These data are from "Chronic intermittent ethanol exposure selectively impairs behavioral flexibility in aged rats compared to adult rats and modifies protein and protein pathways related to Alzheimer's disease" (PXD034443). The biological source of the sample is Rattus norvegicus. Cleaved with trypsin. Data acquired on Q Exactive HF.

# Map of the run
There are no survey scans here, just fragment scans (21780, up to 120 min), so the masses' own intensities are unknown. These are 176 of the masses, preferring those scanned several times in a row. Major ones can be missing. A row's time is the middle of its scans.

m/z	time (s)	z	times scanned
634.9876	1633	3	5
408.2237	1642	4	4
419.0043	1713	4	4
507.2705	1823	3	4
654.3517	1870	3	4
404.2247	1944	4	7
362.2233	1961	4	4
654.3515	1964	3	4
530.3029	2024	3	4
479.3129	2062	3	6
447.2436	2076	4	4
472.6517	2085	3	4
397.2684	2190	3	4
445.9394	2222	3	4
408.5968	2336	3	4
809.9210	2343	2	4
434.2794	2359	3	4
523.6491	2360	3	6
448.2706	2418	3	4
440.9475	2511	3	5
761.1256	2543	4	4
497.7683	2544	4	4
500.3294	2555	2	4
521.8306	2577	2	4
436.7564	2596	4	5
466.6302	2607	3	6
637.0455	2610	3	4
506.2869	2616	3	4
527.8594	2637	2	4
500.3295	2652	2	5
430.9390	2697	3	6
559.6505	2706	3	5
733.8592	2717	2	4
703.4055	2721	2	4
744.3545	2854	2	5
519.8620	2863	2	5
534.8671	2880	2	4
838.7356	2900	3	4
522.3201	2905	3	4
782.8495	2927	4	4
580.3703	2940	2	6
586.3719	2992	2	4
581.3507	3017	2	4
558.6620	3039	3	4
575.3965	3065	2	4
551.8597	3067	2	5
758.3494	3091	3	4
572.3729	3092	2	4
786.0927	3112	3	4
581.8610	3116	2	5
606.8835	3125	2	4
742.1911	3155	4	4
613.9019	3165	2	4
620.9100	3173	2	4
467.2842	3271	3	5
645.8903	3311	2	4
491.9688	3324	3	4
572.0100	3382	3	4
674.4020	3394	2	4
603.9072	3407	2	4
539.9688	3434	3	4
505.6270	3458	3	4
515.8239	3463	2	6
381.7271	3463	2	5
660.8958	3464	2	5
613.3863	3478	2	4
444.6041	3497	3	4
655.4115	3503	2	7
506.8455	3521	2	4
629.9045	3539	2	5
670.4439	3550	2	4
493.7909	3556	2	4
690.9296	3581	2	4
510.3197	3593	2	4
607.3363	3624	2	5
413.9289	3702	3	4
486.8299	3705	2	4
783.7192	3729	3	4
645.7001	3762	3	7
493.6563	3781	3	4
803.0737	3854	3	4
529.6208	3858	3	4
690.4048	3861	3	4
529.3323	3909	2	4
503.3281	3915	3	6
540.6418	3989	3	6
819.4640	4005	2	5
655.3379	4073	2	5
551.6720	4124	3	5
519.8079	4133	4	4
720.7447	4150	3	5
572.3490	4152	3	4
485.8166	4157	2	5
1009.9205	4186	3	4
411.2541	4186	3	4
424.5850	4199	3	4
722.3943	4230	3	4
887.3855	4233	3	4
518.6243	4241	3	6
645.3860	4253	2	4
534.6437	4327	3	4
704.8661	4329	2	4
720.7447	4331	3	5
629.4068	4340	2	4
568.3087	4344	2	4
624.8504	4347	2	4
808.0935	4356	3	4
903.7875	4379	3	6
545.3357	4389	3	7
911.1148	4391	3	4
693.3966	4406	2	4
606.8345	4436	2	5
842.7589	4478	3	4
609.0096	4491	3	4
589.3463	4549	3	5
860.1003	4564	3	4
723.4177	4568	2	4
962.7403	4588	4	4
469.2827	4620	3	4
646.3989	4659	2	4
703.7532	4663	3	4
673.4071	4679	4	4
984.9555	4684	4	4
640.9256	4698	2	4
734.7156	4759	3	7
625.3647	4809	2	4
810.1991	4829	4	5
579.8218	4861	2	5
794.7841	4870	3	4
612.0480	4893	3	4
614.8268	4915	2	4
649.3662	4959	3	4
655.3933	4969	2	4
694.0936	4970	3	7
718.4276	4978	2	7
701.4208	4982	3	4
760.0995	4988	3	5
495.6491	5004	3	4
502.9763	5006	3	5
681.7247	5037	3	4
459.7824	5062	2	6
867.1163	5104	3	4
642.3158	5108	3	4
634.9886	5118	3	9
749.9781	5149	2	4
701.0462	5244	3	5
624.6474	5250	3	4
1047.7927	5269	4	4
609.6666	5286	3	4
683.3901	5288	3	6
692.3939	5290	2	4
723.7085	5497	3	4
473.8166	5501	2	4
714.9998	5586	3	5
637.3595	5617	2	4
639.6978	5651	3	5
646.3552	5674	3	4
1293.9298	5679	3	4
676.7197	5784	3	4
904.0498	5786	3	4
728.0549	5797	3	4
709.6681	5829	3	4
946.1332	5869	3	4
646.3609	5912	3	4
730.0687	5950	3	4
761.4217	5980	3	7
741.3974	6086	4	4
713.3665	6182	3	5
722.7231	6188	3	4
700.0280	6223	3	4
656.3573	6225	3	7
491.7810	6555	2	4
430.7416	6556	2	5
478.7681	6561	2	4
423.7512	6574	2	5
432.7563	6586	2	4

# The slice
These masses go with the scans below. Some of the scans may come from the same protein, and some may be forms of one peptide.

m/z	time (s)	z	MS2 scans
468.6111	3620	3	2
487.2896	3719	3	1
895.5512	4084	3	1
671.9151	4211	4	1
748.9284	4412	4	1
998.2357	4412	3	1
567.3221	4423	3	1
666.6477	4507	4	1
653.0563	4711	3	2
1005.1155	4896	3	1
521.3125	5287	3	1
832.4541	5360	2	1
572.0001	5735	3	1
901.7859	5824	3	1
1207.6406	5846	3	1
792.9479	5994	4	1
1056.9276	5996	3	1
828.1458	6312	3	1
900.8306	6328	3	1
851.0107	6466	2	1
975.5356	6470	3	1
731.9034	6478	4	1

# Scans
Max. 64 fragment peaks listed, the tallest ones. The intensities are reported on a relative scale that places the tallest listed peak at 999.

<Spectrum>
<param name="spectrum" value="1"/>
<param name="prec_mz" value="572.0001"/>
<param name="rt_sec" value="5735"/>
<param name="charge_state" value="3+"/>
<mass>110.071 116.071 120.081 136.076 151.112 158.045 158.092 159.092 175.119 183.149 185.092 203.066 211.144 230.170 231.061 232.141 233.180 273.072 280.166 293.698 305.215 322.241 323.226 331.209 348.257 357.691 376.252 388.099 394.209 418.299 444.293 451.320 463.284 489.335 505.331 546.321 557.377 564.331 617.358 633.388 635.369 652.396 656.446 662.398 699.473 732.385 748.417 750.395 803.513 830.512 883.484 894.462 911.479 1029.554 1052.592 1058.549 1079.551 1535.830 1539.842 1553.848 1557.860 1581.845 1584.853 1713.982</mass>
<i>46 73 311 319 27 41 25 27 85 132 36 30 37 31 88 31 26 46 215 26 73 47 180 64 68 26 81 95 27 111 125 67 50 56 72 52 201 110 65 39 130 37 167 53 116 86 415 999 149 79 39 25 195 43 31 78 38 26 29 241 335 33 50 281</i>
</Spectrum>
Candidates, best first: {"[TMTpro]-LSQDYFVLLVGR": "99%"}
Source protein: Molybdate-anion transporter (Mfsd5, B1WC12)
Interpreted peaks: imm F at 120.081; imm Y at 136.076; y1-NH3 at 158.092; y1 at 175.119; y2 at 232.141; cleaved tag at 305.215; y3 at 331.209; b1 at 418.299; y4 at 444.293; b2 at 505.331; y5 at 557.377; b3 at 633.388; y6 at 656.446; b4 at 748.417; y7 at 803.513; a5 at 883.484; b5 at 911.479; b6 at 1058.549; prec at 1713.982

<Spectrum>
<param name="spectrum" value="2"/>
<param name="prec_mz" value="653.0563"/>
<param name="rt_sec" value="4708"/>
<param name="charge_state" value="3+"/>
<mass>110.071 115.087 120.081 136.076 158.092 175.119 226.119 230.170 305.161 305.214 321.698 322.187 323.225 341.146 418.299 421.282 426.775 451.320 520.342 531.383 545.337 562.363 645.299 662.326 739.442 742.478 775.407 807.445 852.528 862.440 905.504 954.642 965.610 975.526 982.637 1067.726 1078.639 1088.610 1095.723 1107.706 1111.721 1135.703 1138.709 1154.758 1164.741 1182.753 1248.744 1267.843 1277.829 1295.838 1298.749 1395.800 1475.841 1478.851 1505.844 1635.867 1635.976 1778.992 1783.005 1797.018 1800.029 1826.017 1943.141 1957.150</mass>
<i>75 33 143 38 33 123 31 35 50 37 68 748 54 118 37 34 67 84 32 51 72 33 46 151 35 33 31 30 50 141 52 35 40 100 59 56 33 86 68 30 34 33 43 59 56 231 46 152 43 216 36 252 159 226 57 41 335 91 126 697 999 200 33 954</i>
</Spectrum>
Candidates, best first: {"[TMTpro]-TRPPLLISLPQDFR": "99%"}
Source protein: Partitioning defective 6 homolog alpha (Pard6a, Q6B4M5)
Interpreted peaks: imm F at 120.081; y1-NH3 at 158.092; y1 at 175.119; int PQ at 226.119; y2-NH3 at 305.161; cleaved tag at 305.214; b3-NH3²⁺ at 321.698; y2 at 322.187; int PQD at 341.146; int PPLL at 421.282; b2-NH3 at 545.337; b2 at 562.363; y5-NH3 at 645.299; y5 at 662.326; b4-NH3 at 739.442; y6 at 775.407; b5-NH3 at 852.528; y7 at 862.440; a6 at 954.642; b6-NH3 at 965.610; y8 at 975.526; b6 at 982.637; a7 at 1067.726; y9 at 1088.610; b7 at 1095.723; a8 at 1154.758; b8-H2O at 1164.741; b8 at 1182.753; a9 at 1267.843; b9-H2O at 1277.829; b9 at 1295.838; y11 at 1298.749; y12 at 1395.800; b12 at 1635.976; prec at 1957.150

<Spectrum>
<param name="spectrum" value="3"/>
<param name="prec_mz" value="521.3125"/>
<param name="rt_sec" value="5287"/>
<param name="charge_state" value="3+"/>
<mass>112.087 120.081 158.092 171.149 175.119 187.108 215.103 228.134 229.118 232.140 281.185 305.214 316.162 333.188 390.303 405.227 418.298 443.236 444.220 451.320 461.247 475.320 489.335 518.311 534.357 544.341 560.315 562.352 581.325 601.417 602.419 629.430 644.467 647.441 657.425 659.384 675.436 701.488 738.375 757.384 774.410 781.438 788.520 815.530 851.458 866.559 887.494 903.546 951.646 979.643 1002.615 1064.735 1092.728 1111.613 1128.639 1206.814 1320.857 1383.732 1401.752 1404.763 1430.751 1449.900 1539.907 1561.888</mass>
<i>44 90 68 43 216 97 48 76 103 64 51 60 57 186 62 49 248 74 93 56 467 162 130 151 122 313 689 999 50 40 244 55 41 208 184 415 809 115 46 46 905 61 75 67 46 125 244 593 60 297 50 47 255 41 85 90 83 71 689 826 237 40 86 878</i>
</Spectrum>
Candidates, best first: {"[TMTpro]-IGSILDVVQTGR": "99%"}
Source protein: Protein associated with LIN7 2, MAGUK p55 family member (Pals2, B5DFE0)
Interpreted peaks: imm R-NH3 at 112.087; y1-NH3 at 158.092; y1 at 175.119; int DV-CO at 187.108; int DV at 215.103; int VQ at 228.134; int LD at 229.118; y2 at 232.140; cleaved tag at 305.214; y3-NH3 at 316.162; y3 at 333.188; a1 at 390.303; b1 at 418.298; y4-H2O at 443.236; y4-NH3 at 444.220; y4 at 461.247; b2 at 475.320; a3 at 534.357; b3-H2O at 544.341; y5 at 560.315; b3 at 562.352; a4 at 647.441; b4-H2O at 657.425; y6 at 659.384; b4 at 675.436; y7-NH3 at 757.384; y7 at 774.410; b5 at 788.520; y8 at 887.494; b6 at 903.546; b7 at 1002.615

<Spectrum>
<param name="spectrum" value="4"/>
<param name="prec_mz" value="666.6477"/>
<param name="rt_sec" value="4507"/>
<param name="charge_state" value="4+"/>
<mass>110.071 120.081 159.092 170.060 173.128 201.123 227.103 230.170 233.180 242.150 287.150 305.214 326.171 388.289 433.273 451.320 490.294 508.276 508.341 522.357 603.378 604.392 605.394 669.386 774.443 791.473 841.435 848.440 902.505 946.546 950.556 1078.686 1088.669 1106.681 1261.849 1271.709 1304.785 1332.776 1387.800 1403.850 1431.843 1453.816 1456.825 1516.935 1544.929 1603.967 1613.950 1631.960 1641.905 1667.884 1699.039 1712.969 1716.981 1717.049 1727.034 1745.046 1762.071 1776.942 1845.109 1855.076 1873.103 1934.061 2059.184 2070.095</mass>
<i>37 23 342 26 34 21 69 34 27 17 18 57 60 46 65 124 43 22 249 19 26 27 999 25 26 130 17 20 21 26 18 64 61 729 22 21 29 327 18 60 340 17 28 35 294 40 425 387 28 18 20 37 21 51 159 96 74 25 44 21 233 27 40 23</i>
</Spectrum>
Candidates, best first: {"[TMTpro]-QGPSK[TMTpro]PEVLSIQWPGK[TMTpro]": "99%"}
Source protein: N-terminal EF-hand calcium-binding protein 1 (Necab1, Q9ESB5)
Interpreted peaks: imm W at 159.092; int LS-CO at 173.128; int LS at 201.123; int PE at 227.103; int IQ at 242.150; cleaved tag at 305.214; int PEV at 326.171; b1 at 433.273; y1 at 451.320; b2 at 490.294; y2 at 508.341; y3 at 605.394; y4-NH3 at 774.443; y4 at 791.473; y5-NH3 at 902.505; a5 at 1078.686; b5-H2O at 1088.669; b5 at 1106.681; a7 at 1304.785; b7 at 1332.776; a8 at 1403.850; b8 at 1431.843; a9 at 1516.935; b9 at 1544.929; a10 at 1603.967; b10-H2O at 1613.950; b10 at 1631.960; a11 at 1717.049; b11-H2O at 1727.034; b11 at 1745.046; a12 at 1845.109; b12 at 1873.103; b13 at 2059.184

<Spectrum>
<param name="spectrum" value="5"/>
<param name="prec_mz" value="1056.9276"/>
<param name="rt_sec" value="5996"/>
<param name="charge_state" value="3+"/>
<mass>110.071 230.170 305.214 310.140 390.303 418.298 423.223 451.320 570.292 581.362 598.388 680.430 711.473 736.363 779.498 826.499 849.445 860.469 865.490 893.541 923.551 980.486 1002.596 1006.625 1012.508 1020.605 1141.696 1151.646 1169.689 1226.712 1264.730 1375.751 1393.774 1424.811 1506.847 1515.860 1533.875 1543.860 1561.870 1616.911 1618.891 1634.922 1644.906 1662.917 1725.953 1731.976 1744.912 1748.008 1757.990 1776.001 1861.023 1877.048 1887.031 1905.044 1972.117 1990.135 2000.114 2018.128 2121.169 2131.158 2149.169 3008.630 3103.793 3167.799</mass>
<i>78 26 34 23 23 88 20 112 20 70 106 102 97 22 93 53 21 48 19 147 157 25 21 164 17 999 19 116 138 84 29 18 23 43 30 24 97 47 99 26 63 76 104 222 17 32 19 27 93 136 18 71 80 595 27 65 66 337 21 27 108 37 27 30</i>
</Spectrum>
Candidates, best first: {"[TMTpro]-LYVVNLYGPTHTLELMPPDIFK[TMTpro]": "99%"}
Source protein: Inactive dipeptidyl peptidase 10 (Dpp10, Q6Q629)
Interpreted peaks: imm H at 110.071; cleaved tag at 305.214; int PPD at 310.140; a1 at 390.303; b1 at 418.298; int PPDI at 423.223; y1 at 451.320; int PPDIF at 570.292; b2 at 581.362; y2 at 598.388; b3 at 680.430; y3 at 711.473; b4 at 779.498; y4 at 826.499; b5 at 893.541; y5 at 923.551; y6-H2O at 1002.596; b6 at 1006.625; y6 at 1020.605; a7 at 1141.696; y7 at 1151.646; b7 at 1169.689; b8 at 1226.712; y8 at 1264.730; y9-H2O at 1375.751; y9 at 1393.774; b10 at 1424.811; y10 at 1506.847; a11 at 1533.875; b11-H2O at 1543.860; b11 at 1561.870; a12 at 1634.922; b12-H2O at 1644.906; b12 at 1662.917; a13 at 1748.008; b13-H2O at 1757.990; b13 at 1776.001; a14 at 1877.048; b14-H2O at 1887.031; b14 at 1905.044; a15 at 1990.135; b15 at 2018.128; a16 at 2121.169; b16-H2O at 2131.158; b16 at 2149.169

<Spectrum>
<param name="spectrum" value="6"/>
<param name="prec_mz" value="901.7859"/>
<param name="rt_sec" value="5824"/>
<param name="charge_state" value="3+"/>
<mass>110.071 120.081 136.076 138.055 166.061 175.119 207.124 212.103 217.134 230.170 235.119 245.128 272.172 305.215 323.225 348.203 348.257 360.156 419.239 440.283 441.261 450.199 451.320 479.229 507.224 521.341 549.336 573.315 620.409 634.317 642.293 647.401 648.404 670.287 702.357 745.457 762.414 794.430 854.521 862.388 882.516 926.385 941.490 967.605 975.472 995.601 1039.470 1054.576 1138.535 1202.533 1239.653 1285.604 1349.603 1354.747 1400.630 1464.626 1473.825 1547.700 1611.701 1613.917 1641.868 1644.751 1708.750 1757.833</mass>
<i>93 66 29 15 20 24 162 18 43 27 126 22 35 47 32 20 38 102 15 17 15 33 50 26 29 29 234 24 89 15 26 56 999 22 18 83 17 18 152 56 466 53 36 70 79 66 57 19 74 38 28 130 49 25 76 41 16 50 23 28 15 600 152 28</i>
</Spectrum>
Candidates, best first: {"[TMTpro]-PFVPHIPFDFYLC[Carbamidomethyl]EM[Oxidation]AFPR": "99%"}
Source protein: Interleukin enhancer-binding factor 2 (Ilf2, Q7TP98)
Interpreted peaks: imm H at 110.071; imm F at 120.081; imm Y at 136.076; y1 at 175.119; int PH-CO at 207.124; int PF-CO at 217.134; int PH at 235.119; int PF at 245.128; y2 at 272.172; cleaved tag at 305.215; int PHI at 348.203; int PFD at 360.156; y3 at 419.239; int PFDF at 507.224; a2 at 521.341; b2 at 549.336; y5-CH4SO at 573.315; a3 at 620.409; b3 at 648.404; int PFDFY at 670.287; y6-CH4SO at 702.357; b4 at 745.457; a5 at 854.521; y7-CH4SO at 862.388; b5 at 882.516; y7 at 926.385; a6 at 967.605; y8-CH4SO at 975.472; b6 at 995.601; y8 at 1039.470; y9-CH4SO at 1138.535; y9 at 1202.533; y10-CH4SO at 1285.604; y10 at 1349.603; b9 at 1354.747; y11-CH4SO at 1400.630; y11 at 1464.626; y12-CH4SO at 1547.700; y12 at 1611.701; y13-CH4SO at 1644.751; y13 at 1708.750; y14-CH4SO at 1757.833

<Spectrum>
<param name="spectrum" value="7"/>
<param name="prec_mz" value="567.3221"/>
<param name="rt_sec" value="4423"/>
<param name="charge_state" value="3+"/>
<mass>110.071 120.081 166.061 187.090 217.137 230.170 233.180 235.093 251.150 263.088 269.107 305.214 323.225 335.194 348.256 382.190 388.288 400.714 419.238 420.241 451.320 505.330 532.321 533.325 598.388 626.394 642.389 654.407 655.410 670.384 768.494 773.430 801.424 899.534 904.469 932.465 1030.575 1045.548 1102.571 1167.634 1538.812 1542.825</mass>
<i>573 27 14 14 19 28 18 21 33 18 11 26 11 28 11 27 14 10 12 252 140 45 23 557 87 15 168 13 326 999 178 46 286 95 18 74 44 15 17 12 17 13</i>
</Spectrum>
Candidates, best first: {"[TMTpro]-DIHMMLGFK[TMTpro]": "99%"}
Source protein: Sodium-dependent proline transporter (Slc6a7, P28573)
Interpreted peaks: imm H at 110.071; imm F at 120.081; int MM-CO at 235.093; int IH at 251.150; int MM at 263.088; int HM at 269.107; cleaved tag at 305.214; int IHM at 382.190; b1 at 420.241; y1 at 451.320; a2 at 505.330; b2 at 533.325; y2 at 598.388; a3 at 642.389; y3 at 655.410; b3 at 670.384; y4 at 768.494; a4 at 773.430; b4 at 801.424; y5 at 899.534; a5 at 904.469; b5 at 932.465; y6 at 1030.575; b6 at 1045.548; b7 at 1102.571; y7 at 1167.634

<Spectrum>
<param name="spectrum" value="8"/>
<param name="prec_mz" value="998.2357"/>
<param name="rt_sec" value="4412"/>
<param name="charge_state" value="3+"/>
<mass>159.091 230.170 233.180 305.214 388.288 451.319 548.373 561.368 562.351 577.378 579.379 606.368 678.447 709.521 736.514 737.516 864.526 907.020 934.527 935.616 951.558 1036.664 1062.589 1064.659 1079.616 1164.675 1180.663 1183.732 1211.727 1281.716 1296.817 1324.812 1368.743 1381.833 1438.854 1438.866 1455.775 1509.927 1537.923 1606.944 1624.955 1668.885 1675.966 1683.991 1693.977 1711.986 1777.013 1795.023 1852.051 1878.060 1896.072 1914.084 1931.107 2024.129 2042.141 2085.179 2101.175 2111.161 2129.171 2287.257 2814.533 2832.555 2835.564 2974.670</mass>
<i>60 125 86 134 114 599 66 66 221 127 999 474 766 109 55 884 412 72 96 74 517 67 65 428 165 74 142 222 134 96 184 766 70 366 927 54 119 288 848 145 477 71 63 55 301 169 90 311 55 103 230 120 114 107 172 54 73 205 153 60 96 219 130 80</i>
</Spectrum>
Candidates, best first: {"[TMTpro]-K[TMTpro]PTEFIGGVSSTTQSWVQK[TMTpro]": "99%"}
Source protein: Erythrocyte membrane protein band 4.1-like 3 (Epb41l3, A6KF70)
Interpreted peaks: imm W at 159.091; cleaved tag at 305.214; y1 at 451.319; y2-H2O at 561.368; y2-NH3 at 562.351; y2 at 579.379; b5²⁺ at 606.368; y3 at 678.447; a1 at 709.521; b1 at 737.516; y4 at 864.526; b12²⁺ at 907.020; y5-NH3 at 934.527; b3 at 935.616; y5 at 951.558; a4 at 1036.664; y6-NH3 at 1062.589; b4 at 1064.659; y6 at 1079.616; y7 at 1180.663; a5 at 1183.732; b5 at 1211.727; y8 at 1281.716; a6 at 1296.817; b6 at 1324.812; y9 at 1368.743; b7 at 1381.833; b8 at 1438.854; y10 at 1455.775; a9 at 1509.927; b9 at 1537.923; b10-H2O at 1606.944; b10 at 1624.955; y13 at 1668.885; a11 at 1683.991; b11-H2O at 1693.977; b11 at 1711.986; b12-H2O at 1795.023; b13-H2O at 1896.072; b13 at 1914.084; b14-H2O at 2024.129; b14 at 2042.141; a15 at 2101.175; b15-H2O at 2111.161; b15 at 2129.171

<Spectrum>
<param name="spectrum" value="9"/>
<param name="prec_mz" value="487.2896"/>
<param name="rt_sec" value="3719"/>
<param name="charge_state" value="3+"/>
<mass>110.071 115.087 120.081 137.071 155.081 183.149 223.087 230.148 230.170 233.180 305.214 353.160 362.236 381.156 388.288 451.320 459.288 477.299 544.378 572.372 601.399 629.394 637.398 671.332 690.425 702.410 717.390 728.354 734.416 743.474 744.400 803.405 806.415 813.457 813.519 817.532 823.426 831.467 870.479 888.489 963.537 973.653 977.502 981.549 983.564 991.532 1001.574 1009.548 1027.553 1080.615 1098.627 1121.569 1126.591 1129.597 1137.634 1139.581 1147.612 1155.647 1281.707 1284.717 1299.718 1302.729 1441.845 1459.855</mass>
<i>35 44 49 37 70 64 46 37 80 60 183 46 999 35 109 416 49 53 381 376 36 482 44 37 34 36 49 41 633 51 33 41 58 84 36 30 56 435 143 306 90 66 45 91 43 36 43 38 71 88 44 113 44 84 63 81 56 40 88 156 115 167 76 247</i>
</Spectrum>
Candidates, best first: {"[TMTpro]-GPLGPN[Ammonia-loss]WK[TMTpro]": "75%", "anything else": "25%"}
Source protein: Phosphatidylinositol transfer protein alpha isoform (Pitpna, P16446) (or a close relative), if the peptide is right
Interpreted peaks: int GP at 155.081; cleaved tag at 305.214; b1 at 362.236; int PN[Ammonia-loss]W at 381.156; y1 at 451.320; b2 at 459.288; a3 at 544.378; b3 at 572.372; a4 at 601.399; b4 at 629.394; y2 at 637.398; y3-NH3 at 717.390; y3 at 734.416; y4-H2O at 813.457; y4 at 831.467; y5 at 888.489; a7 at 981.549; b7-H2O at 991.532; y6 at 1001.574; b7 at 1009.548; y7 at 1098.627; prec at 1459.855

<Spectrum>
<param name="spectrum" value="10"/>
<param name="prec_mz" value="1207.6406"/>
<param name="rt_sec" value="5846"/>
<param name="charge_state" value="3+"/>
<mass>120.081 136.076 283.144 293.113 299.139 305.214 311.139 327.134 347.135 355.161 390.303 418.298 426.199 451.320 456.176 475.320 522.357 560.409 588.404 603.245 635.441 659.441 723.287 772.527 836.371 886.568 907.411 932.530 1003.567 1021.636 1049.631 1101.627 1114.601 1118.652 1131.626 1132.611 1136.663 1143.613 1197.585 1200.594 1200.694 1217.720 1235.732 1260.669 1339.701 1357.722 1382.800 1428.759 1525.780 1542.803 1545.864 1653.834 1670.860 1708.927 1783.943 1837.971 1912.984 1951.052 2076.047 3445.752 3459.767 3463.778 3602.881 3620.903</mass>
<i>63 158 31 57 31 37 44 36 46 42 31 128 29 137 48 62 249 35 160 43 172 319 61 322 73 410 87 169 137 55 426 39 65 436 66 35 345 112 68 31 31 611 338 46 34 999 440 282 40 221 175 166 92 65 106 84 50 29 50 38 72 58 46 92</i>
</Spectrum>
Candidates, best first: {"[TMTpro]-LGLALNYSVFYYEIQNAPEQAC[Carbamidomethyl]HLAK[TMTpro]": "99%"}
Source protein: 14-3-3 protein gamma (Ywhag, P61983)
Interpreted peaks: imm F at 120.081; imm Y at 136.076; int FY-CO at 283.144; int YE at 293.113; int YY-CO at 299.139; cleaved tag at 305.214; int FY at 311.139; int YY at 327.134; int PEQ at 355.161; a1 at 390.303; b1 at 418.298; int APEQ at 426.199; y1 at 451.320; int YYE at 456.176; b2 at 475.320; y2 at 522.357; a3 at 560.409; b3 at 588.404; int FYYE at 603.245; y3 at 635.441; b4 at 659.441; int PEQAC[Carbamidomethyl]H at 723.287; b5 at 772.527; b6 at 886.568; y5 at 932.530; y6 at 1003.567; a7 at 1021.636; b7 at 1049.631; y7-NH3 at 1114.601; b8-H2O at 1118.652; y7 at 1131.626; b8 at 1136.663; b9-H2O at 1217.720; b9 at 1235.732; y8 at 1260.669; y9-H2O at 1339.701; y9 at 1357.722; b10 at 1382.800; y10 at 1428.759; y11-NH3 at 1525.780; y11 at 1542.803; b11 at 1545.864; y12-NH3 at 1653.834; y12 at 1670.860; b12 at 1708.927; y13 at 1783.943; b13 at 1837.971; y14 at 1912.984; b14 at 1951.052; y15 at 2076.047; prec at 3620.903

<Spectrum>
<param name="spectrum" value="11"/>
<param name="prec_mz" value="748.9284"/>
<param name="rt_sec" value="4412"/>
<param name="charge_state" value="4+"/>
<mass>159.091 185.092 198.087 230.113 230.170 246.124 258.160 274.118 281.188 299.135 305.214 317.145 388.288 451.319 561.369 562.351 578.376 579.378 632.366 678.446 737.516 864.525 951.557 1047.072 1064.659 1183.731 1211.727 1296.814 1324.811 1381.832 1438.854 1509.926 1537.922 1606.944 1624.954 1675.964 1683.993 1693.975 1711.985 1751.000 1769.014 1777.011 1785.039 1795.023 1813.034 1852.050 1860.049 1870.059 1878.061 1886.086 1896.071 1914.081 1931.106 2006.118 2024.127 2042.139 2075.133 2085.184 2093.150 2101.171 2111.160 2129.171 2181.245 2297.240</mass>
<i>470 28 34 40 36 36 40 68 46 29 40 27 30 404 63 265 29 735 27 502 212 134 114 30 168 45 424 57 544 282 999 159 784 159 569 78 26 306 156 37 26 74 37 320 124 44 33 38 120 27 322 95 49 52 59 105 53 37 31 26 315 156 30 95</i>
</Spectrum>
Same neutral mass as scan 8, in a different charge state and at about the same time. The peaks in common include that scan's b13, b14, b15, y1, y2, y3, y4 and y5.
Candidates, best first: {"[TMTpro]-K[TMTpro]PTEFIGGVSSTTQSWVQK[TMTpro]": "99%"}
Source protein: Erythrocyte membrane protein band 4.1-like 3 (Epb41l3, A6KF70)
Interpreted peaks: imm W at 159.091; int TQ at 230.113; int SW-CO at 246.124; int SW at 274.118; int TQS-H2O at 299.135; cleaved tag at 305.214; int TQS at 317.145; y1 at 451.319; y2-H2O at 561.369; y2-NH3 at 562.351; y2 at 579.378; y3 at 678.446; b1 at 737.516; y4 at 864.525; y5 at 951.557; b4 at 1064.659; a5 at 1183.731; b5 at 1211.727; a6 at 1296.814; b6 at 1324.811; b7 at 1381.832; b8 at 1438.854; a9 at 1509.926; b9 at 1537.922; b10-H2O at 1606.944; b10 at 1624.954; a11 at 1683.993; b11-H2O at 1693.975; b11 at 1711.985; a12 at 1785.039; b12-H2O at 1795.023; b12 at 1813.034; a13 at 1886.086; b13-H2O at 1896.071; b13 at 1914.081; b14-H2O at 2024.127; b14 at 2042.139; a15 at 2101.171; b15-H2O at 2111.160; b15 at 2129.171; b16-H2O at 2297.240

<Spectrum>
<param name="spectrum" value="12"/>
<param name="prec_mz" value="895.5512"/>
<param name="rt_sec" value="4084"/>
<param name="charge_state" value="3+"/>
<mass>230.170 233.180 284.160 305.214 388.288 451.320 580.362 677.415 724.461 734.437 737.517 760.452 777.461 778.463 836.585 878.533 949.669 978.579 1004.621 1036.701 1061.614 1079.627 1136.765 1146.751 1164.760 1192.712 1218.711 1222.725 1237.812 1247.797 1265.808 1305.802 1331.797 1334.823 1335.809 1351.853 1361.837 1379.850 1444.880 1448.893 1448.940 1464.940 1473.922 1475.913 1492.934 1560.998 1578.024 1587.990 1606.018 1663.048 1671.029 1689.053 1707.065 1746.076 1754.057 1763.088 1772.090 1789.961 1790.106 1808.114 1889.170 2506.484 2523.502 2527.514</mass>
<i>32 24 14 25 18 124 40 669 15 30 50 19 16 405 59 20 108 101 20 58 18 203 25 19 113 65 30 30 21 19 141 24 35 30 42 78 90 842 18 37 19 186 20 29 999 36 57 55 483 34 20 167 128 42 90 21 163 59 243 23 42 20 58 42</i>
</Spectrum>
Candidates, best first: {"[TMTpro]-K[TMTpro]VISQTNLITTVTPEK[TMTpro]": "99%"}
Source protein: Erythrocyte membrane protein band 4.1-like 3 (Epb41l3, A6KF70)
Interpreted peaks: cleaved tag at 305.214; y1 at 451.320; y2 at 580.362; y3 at 677.415; b1 at 737.517; y4-H2O at 760.452; y4 at 778.463; b2 at 836.585; b3 at 949.669; y6 at 978.579; b13²⁺ at 1004.621; b4 at 1036.701; y7-H2O at 1061.614; y7 at 1079.627; a5 at 1136.765; b5-H2O at 1146.751; b5 at 1164.760; y8 at 1192.712; a6 at 1237.812; b6-H2O at 1247.797; b6 at 1265.808; y9 at 1305.802; a7 at 1351.853; b7-H2O at 1361.837; b7 at 1379.850; a8 at 1464.940; b8-NH3 at 1475.913; b8 at 1492.934; a9 at 1578.024; b9 at 1606.018; b10-H2O at 1689.053; b10 at 1707.065; b11-H2O at 1790.106; b11 at 1808.114; b12-H2O at 1889.170

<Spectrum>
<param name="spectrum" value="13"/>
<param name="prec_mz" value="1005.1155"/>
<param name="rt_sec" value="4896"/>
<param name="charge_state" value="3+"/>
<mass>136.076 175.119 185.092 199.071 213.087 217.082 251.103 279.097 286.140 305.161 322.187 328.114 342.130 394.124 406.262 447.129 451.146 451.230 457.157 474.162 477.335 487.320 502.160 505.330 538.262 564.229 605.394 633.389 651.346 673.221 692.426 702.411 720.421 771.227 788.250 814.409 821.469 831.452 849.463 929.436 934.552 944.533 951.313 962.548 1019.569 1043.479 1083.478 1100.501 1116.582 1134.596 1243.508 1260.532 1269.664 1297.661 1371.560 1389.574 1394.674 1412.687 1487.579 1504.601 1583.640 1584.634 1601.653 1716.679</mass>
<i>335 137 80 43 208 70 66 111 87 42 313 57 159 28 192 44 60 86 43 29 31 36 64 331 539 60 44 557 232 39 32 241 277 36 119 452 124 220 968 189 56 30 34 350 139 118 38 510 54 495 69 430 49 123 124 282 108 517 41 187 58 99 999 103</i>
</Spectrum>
Candidates, best first: {"[TMTpro]-TVQSELGDYDPDEC[Carbamidomethyl]GNDYISEFR": "99%"}
Source protein: Erythrocyte membrane protein band 4.1-like 3 (Epb41l3, A6KF70)
Interpreted peaks: imm Y at 136.076; y1 at 175.119; int DP-CO at 185.092; int SE-H2O at 199.071; int DP at 213.087; int SE at 217.082; int DY-CO at 251.103; int DY at 279.097; int LGD at 286.140; y2-NH3 at 305.161; y2 at 322.187; int DPD at 328.114; int PDE at 342.130; int DYD at 394.124; b1 at 406.262; int C[Carbamidomethyl]GND at 447.129; int GDYD at 451.146; y3 at 451.230; int DPDE at 457.157; a2 at 477.335; b2-H2O at 487.320; int PDEC[Carbamidomethyl] at 502.160; b2 at 505.330; y4 at 538.262; a3 at 605.394; b3 at 633.389; y5 at 651.346; int PDEC[Carbamidomethyl]GN at 673.221; a4 at 692.426; b4-H2O at 702.411; b4 at 720.421; y6 at 814.409; a5 at 821.469; b5-H2O at 831.452; b5 at 849.463; y7 at 929.436; a6 at 934.552; b6-H2O at 944.533; b6 at 962.548; b7 at 1019.569; y8 at 1043.479; y9-NH3 at 1083.478; y9 at 1100.501; b8-H2O at 1116.582; b8 at 1134.596; y10-NH3 at 1243.508; y10 at 1260.532; a9 at 1269.664; b9 at 1297.661; y11-H2O at 1371.560; y11 at 1389.574; b10-H2O at 1394.674; b10 at 1412.687; y12-NH3 at 1487.579; y12 at 1504.601; y13-H2O at 1583.640; y13-NH3 at 1584.634; y13 at 1601.653; y14 at 1716.679

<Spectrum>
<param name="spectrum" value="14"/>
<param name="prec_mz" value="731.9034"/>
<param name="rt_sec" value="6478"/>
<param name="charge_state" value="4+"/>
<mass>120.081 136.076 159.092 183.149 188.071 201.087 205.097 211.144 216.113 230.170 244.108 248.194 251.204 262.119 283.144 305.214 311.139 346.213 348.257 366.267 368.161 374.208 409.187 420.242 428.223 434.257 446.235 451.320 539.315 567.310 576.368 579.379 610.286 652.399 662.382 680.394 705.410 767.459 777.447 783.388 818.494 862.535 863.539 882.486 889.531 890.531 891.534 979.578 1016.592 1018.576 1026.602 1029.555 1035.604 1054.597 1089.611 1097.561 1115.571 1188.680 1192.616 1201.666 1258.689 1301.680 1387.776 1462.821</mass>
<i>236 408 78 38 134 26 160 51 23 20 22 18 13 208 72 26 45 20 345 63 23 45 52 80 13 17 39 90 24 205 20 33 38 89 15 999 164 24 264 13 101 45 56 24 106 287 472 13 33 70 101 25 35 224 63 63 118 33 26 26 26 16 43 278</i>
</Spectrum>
Candidates, best first: {"[TMTpro]-VTAEIAEAVQAFVVYFDSTQK[TMTpro]": "99%"}
Source protein: Alpha- and gamma-adaptin-binding protein p34 (Aagab, Q9R0Z7)
Interpreted peaks: imm F at 120.081; imm Y at 136.076; cleaved tag at 305.214; int FVV at 346.213; y1 at 451.320; b3 at 576.368; y2 at 579.379; b4 at 705.410; y4 at 767.459; b5 at 818.494; y5 at 882.486; b6 at 889.531; b7 at 1018.576; y6 at 1029.555; b8 at 1089.611; b9 at 1188.680; y7 at 1192.616; b11 at 1387.776

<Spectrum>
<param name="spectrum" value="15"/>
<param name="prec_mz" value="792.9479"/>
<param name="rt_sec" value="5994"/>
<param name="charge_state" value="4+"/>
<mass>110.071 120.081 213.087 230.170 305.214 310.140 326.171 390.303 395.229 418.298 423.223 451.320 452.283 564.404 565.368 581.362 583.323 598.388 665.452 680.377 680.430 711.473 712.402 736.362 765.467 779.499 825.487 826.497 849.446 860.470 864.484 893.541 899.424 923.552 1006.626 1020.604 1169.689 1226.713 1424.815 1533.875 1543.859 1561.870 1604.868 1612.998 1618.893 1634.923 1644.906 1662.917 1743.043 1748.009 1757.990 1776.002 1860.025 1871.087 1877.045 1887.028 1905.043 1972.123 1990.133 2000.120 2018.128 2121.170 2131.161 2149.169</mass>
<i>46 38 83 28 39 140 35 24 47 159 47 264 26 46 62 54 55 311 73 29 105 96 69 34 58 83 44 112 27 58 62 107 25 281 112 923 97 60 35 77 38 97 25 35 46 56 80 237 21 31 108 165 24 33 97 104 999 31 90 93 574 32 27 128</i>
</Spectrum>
Same neutral mass as scan 5, in a different charge state and at about the same time. Recurring here: that scan's b15, b16, y1, y2, y3, y4, y5 and y6.
Candidates, best first: {"[TMTpro]-LYVVNLYGPTHTLELMPPDIFK[TMTpro]": "99%"}
Source protein: Inactive dipeptidyl peptidase 10 (Dpp10, Q6Q629)
Interpreted peaks: imm H at 110.071; imm F at 120.081; int PD at 213.087; cleaved tag at 305.214; int PPD at 310.140; int PDI at 326.171; a1 at 390.303; b1 at 418.298; int PPDI at 423.223; y1 at 451.320; b2 at 581.362; y2 at 598.388; b3 at 680.430; y3 at 711.473; b4 at 779.499; y4 at 826.497; b5 at 893.541; y5 at 923.552; b6 at 1006.626; y6 at 1020.604; b7 at 1169.689; b8 at 1226.713; b10 at 1424.815; a11 at 1533.875; b11-H2O at 1543.859; b11 at 1561.870; a12 at 1634.923; b12-H2O at 1644.906; b12 at 1662.917; a13 at 1748.009; b13-H2O at 1757.990; b13 at 1776.002; a14 at 1877.045; b14-H2O at 1887.028; b14 at 1905.043; a15 at 1990.133; b15 at 2018.128; a16 at 2121.170; b16-H2O at 2131.161; b16 at 2149.169

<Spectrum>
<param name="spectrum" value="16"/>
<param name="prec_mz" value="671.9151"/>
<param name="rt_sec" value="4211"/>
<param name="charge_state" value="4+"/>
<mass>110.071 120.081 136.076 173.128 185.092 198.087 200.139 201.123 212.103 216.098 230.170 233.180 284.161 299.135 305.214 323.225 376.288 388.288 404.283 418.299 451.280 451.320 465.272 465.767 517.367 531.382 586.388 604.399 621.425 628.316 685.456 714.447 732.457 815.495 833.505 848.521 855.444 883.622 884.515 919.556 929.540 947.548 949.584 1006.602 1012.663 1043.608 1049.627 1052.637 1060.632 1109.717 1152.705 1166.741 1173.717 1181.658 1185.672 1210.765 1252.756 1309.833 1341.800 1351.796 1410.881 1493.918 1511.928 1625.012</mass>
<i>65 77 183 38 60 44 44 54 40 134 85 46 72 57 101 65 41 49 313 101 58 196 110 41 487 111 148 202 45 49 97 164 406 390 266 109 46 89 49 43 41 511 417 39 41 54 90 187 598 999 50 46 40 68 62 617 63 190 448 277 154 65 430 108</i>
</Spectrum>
Candidates, best first: {"[TMTpro]-VISQTNLITTVTPEK[TMTpro]K[TMTpro]": "99%"}
Source protein: Erythrocyte membrane protein band 4.1-like 3 (Epb41l3, A6KF70)
Interpreted peaks: int IS-CO at 173.128; int SQ-H2O at 198.087; int IS at 201.123; int SQ at 216.098; cleaved tag at 305.214; a1 at 376.288; b1 at 404.283; y1 at 451.320; b2 at 517.367; b3-H2O at 586.388; b3 at 604.399; b4-H2O at 714.447; b4 at 732.457; b5-H2O at 815.495; b5 at 833.505; y2 at 883.622; a6 at 919.556; b6-H2O at 929.540; b6 at 947.548; y3 at 1012.663; b7-NH3 at 1043.608; b7 at 1060.632; y4 at 1109.717; b8 at 1173.717; y5 at 1210.765; y6 at 1309.833; y7 at 1410.881; y8-H2O at 1493.918; y8 at 1511.928; y9 at 1625.012
Looks chimeric with: [TMTpro]-LLPGYYM[Oxidation]NLNQNPR, charge 3, m/z 671.69; its peaks: b2 at 531.382; y5 at 628.316; b4 at 685.456; b5 at 848.521; y7 at 855.444

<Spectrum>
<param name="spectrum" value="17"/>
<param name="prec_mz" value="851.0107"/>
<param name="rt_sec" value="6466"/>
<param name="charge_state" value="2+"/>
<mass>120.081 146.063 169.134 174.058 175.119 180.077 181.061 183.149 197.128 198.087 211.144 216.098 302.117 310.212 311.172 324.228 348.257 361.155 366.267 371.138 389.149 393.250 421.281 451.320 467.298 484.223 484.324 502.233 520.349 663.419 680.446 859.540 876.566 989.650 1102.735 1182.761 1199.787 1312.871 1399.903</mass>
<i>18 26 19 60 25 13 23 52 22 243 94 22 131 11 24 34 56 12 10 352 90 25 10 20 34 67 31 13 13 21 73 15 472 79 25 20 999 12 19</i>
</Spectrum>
Candidates, best first: {"[Acetyl]-MQSLPIIPVPVPVLR": "99%"}
Source protein: Gem-associated protein 7 (rCG_54304, A6J8P8)
Interpreted peaks: a1 at 146.063; int PV-CO at 169.134; b1 at 174.058; y1 at 175.119; int LP-CO at 183.149; int PV at 197.128; int QS-H2O at 198.087; int LP at 211.144; int QS at 216.098; b2 at 302.117; int IPV at 310.212; int LPI at 324.228; a3 at 361.155; b3-H2O at 371.138; b3 at 389.149; int PVPV at 393.250; int PIIP at 421.281; y4-NH3 at 467.298; b4-H2O at 484.223; y4 at 484.324; b4 at 502.233; int PIIPV at 520.349; y6-NH3 at 663.419; y6 at 680.446; y8-NH3 at 859.540; y8 at 876.566; y9 at 989.650; y10 at 1102.735; y11-NH3 at 1182.761; y11 at 1199.787; y12 at 1312.871; y13 at 1399.903

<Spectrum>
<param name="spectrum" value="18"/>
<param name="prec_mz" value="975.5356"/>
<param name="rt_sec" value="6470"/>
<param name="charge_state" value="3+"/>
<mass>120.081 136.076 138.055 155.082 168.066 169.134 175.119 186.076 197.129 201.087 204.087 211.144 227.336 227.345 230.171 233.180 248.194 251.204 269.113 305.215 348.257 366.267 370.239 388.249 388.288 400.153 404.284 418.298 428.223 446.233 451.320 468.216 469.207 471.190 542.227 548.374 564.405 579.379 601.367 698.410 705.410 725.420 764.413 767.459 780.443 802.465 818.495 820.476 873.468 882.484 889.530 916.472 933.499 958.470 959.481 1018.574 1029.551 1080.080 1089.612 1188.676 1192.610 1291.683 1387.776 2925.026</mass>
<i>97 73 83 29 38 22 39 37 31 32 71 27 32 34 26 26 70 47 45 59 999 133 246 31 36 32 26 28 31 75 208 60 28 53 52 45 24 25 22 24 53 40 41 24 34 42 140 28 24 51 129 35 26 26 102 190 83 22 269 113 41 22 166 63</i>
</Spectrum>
Same neutral mass as scan 14, in a different charge state and at about the same time. Shared peaks include scan 14's b9, b11, y1, y2, y4, y5, y6 and y7.
Candidates, best first: {"[TMTpro]-VTAEIAEAVQAFVVYFDSTQK[TMTpro]": "99%"}
Source protein: Alpha- and gamma-adaptin-binding protein p34 (Aagab, Q9R0Z7)
Interpreted peaks: imm F at 120.081; imm Y at 136.076; cleaved tag at 305.215; b1 at 404.284; y1 at 451.320; a3 at 548.374; y2 at 579.379; b4 at 705.410; y4 at 767.459; b5 at 818.495; y5 at 882.484; b6 at 889.530; b7 at 1018.574; y6 at 1029.551; b8 at 1089.612; b9 at 1188.676; y7 at 1192.610; y8 at 1291.683; b11 at 1387.776

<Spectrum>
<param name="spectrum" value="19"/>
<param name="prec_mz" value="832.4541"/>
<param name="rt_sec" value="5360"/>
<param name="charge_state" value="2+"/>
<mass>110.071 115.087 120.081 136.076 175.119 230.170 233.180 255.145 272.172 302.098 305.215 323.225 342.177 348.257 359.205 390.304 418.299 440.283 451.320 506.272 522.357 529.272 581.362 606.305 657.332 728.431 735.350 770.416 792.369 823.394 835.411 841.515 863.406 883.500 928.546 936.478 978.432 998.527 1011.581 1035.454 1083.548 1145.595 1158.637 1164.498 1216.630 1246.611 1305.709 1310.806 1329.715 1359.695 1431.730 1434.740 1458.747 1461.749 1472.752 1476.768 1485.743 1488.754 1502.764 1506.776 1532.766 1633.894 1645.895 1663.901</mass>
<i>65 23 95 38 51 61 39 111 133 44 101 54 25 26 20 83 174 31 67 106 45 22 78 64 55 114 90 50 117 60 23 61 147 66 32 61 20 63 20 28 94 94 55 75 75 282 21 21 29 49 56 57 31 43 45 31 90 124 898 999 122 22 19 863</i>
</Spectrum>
Candidates, best first: {"[TMTpro]-IYFLSTEFSPR": "99%"}
Source protein: Inactive dipeptidyl peptidase 10 (Dpp10, Q6Q629)
Interpreted peaks: imm F at 120.081; imm Y at 136.076; y1 at 175.119; y2-NH3 at 255.145; y2 at 272.172; cleaved tag at 305.215; y3-NH3 at 342.177; y3 at 359.205; a1 at 390.304; b1 at 418.299; y4 at 506.272; b2 at 581.362; b3 at 728.431; y7 at 823.394; b4 at 841.515; b5 at 928.546; y8 at 936.478; b6-H2O at 1011.581; y9 at 1083.548; b7 at 1158.637; y10 at 1246.611; b8 at 1305.709; prec at 1663.901

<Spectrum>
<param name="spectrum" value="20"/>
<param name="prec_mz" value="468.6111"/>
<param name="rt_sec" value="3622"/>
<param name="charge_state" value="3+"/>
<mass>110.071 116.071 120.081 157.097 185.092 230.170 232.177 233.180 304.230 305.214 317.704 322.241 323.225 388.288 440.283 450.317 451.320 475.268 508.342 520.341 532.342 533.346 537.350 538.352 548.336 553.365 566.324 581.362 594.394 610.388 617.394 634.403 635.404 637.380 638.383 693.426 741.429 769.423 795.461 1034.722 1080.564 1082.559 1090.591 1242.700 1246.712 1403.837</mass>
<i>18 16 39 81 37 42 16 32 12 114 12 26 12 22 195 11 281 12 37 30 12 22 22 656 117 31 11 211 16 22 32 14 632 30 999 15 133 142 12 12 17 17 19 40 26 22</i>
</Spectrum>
Candidates, best first: {"[TMTpro]-YLGMPSK[TMTpro]": "99%"}
Source protein: Inactive dipeptidyl peptidase 10 (Dpp10, Q6Q629)
Interpreted peaks: int PS-CO at 157.097; int PS at 185.092; cleaved tag at 305.214; a1 at 440.283; y1 at 451.320; y2-H2O at 520.341; y2 at 538.352; a2 at 553.365; b2 at 581.362; a3 at 610.388; y3-H2O at 617.394; y3 at 635.404; b3 at 638.383; a4 at 741.429; b4 at 769.423

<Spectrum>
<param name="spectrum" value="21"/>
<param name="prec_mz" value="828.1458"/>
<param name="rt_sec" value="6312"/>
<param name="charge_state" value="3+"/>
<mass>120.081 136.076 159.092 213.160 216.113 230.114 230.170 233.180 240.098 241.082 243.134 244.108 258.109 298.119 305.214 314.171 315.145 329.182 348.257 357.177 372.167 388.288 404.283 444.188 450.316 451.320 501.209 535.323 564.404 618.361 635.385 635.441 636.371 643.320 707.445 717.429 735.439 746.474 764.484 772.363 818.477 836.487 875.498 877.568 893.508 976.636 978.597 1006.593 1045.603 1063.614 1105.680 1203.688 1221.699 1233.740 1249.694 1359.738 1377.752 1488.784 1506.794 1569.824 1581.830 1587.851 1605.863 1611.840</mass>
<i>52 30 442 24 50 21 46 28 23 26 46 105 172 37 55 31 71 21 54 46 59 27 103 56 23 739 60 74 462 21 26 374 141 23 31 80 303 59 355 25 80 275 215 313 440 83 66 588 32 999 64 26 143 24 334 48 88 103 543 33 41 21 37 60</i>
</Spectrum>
Candidates, best first: {"[TMTpro]-VMTVTGLGWQEVLEAIK[TMTpro]": "99%"}
Source protein: Dual specificity protein phosphatase 15 (Dusp15, B4F7B7)
Interpreted peaks: imm W at 159.092; int VL at 213.160; int GW-CO at 216.113; int QE-CO at 230.114; int QE-H2O at 240.098; int LE at 243.134; int GW at 244.108; int QE at 258.109; cleaved tag at 305.214; int LEA at 314.171; int WQ at 315.145; int TGLG at 329.182; int QEV at 357.177; int GWQ at 372.167; b1 at 404.283; int WQE at 444.188; y1 at 451.320; int GWQE at 501.209; b2 at 535.323; y2 at 564.404; b3-H2O at 618.361; y3 at 635.441; b3 at 636.371; a4 at 707.445; b4-H2O at 717.429; b4 at 735.439; y4-H2O at 746.474; y4 at 764.484; b5-H2O at 818.477; b5 at 836.487; b6-H2O at 875.498; y5 at 877.568; b6 at 893.508; y6 at 976.636; a7 at 978.597; b7 at 1006.593; b8-H2O at 1045.603; b8 at 1063.614; y7 at 1105.680; a9 at 1221.699; y8 at 1233.740; b9 at 1249.694; b10-H2O at 1359.738; b10 at 1377.752; b11-H2O at 1488.784; b11 at 1506.794; b12-H2O at 1587.851; b12 at 1605.863

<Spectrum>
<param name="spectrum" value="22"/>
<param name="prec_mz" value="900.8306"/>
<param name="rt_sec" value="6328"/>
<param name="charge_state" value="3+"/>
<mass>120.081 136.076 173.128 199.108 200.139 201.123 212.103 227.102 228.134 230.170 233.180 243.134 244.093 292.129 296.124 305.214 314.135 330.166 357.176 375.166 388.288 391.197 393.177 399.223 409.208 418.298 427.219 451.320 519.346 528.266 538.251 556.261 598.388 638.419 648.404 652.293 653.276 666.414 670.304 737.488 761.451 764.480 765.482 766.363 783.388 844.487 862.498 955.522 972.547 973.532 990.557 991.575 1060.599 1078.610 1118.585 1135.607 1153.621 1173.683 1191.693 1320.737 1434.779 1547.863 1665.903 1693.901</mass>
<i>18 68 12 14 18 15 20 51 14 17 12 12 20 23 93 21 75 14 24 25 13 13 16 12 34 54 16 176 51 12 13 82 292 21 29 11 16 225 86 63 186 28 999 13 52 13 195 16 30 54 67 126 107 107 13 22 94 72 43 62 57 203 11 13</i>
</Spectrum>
Candidates, best first: {"[TMTpro]-LTFVPESLENLYQTYFK[TMTpro]": "99%"}
Source protein: Adenylate cyclase type 3 (Adcy3, P21932)
Interpreted peaks: imm F at 120.081; imm Y at 136.076; int SL-CO at 173.128; int PE-CO at 199.108; int NL-CO at 200.139; int SL at 201.123; int PE at 227.102; int NL at 228.134; int LE at 243.134; int EN at 244.093; int YQ at 292.129; int PES-H2O at 296.124; cleaved tag at 305.214; int PES at 314.135; int ESL at 330.166; int LEN at 357.176; int YQT-H2O at 375.166; int NLY at 391.197; int YQT at 393.177; b1 at 418.298; int PESL at 427.219; y1 at 451.320; b2 at 519.346; int PESLE at 556.261; y2 at 598.388; a3 at 638.419; b3-H2O at 648.404; b3 at 666.414; int PESLEN at 670.304; a4 at 737.488; y3 at 761.451; b4 at 765.482; y4-H2O at 844.487; y4 at 862.498; y5-H2O at 972.547; y5-NH3 at 973.532; y5 at 990.557; b6 at 991.575; b7-H2O at 1060.599; b7 at 1078.610; y6-H2O at 1135.607; y6 at 1153.621; b8-H2O at 1173.683; b8 at 1191.693; b9 at 1320.737; b10 at 1434.779; b11 at 1547.863; b12-NH3 at 1693.901

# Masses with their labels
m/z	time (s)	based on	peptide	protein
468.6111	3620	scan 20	[TMTpro]-YLGMPSK[TMTpro]	Dpp10
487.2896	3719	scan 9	[TMTpro]-GPLGPN[Ammonia-loss]WK[TMTpro] (uncertain)	Pitpna (or a close relative), if the peptide is right
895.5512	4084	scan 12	[TMTpro]-K[TMTpro]VISQTNLITTVTPEK[TMTpro]	Epb41l3
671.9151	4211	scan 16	[TMTpro]-VISQTNLITTVTPEK[TMTpro]K[TMTpro]	Epb41l3
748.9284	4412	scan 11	[TMTpro]-K[TMTpro]PTEFIGGVSSTTQSWVQK[TMTpro]	Epb41l3
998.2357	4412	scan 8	[TMTpro]-K[TMTpro]PTEFIGGVSSTTQSWVQK[TMTpro]	Epb41l3
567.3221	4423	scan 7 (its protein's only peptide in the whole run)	[TMTpro]-DIHMMLGFK[TMTpro]	Slc6a7 (rests on one peptide)
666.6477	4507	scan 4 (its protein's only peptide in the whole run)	[TMTpro]-QGPSK[TMTpro]PEVLSIQWPGK[TMTpro]	Necab1 (rests on one peptide)
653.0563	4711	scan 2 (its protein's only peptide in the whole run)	[TMTpro]-TRPPLLISLPQDFR	Pard6a (rests on one peptide)
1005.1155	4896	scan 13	[TMTpro]-TVQSELGDYDPDEC[Carbamidomethyl]GNDYISEFR	Epb41l3
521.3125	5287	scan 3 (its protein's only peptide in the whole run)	[TMTpro]-IGSILDVVQTGR	Pals2 (rests on one peptide)
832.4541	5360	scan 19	[TMTpro]-IYFLSTEFSPR	Dpp10
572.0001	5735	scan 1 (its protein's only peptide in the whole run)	[TMTpro]-LSQDYFVLLVGR	Mfsd5 (rests on one peptide)
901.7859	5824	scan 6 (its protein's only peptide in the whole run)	[TMTpro]-PFVPHIPFDFYLC[Carbamidomethyl]EM[Oxidation]AFPR	Ilf2 (rests on one peptide)
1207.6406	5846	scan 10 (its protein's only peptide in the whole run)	[TMTpro]-LGLALNYSVFYYEIQNAPEQAC[Carbamidomethyl]HLAK[TMTpro]	Ywhag (rests on one peptide)
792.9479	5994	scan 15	[TMTpro]-LYVVNLYGPTHTLELMPPDIFK[TMTpro]	Dpp10
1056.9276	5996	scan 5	[TMTpro]-LYVVNLYGPTHTLELMPPDIFK[TMTpro]	Dpp10
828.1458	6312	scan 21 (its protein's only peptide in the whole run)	[TMTpro]-VMTVTGLGWQEVLEAIK[TMTpro]	Dusp15 (rests on one peptide)
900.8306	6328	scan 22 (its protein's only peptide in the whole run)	[TMTpro]-LTFVPESLENLYQTYFK[TMTpro]	Adcy3 (rests on one peptide)
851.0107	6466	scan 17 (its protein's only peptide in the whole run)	[Acetyl]-MQSLPIIPVPVPVLR	Gem-associated protein 7 (A6J8P8) (rests on one peptide)
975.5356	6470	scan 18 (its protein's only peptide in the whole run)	[TMTpro]-VTAEIAEAVQAFVVYFDSTQK[TMTpro]	Aagab (rests on one peptide)
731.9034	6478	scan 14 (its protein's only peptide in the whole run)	[TMTpro]-VTAEIAEAVQAFVVYFDSTQK[TMTpro]	Aagab (rests on one peptide)

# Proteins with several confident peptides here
- Scans 5, 15, 19 and 20: 3 peptides of Inactive dipeptidyl peptidase 10 (Dpp10, Q6Q629). These scans cover residues 294-315, 438-448 and 691-697 of its 796 residues.
- Scans 8, 11, 12, 13 and 16: 4 peptides of Erythrocyte membrane protein band 4.1-like 3 (Epb41l3, A6KF70). These scans cover residues 235-257, 478-494 and 823-841 of its 1105 residues.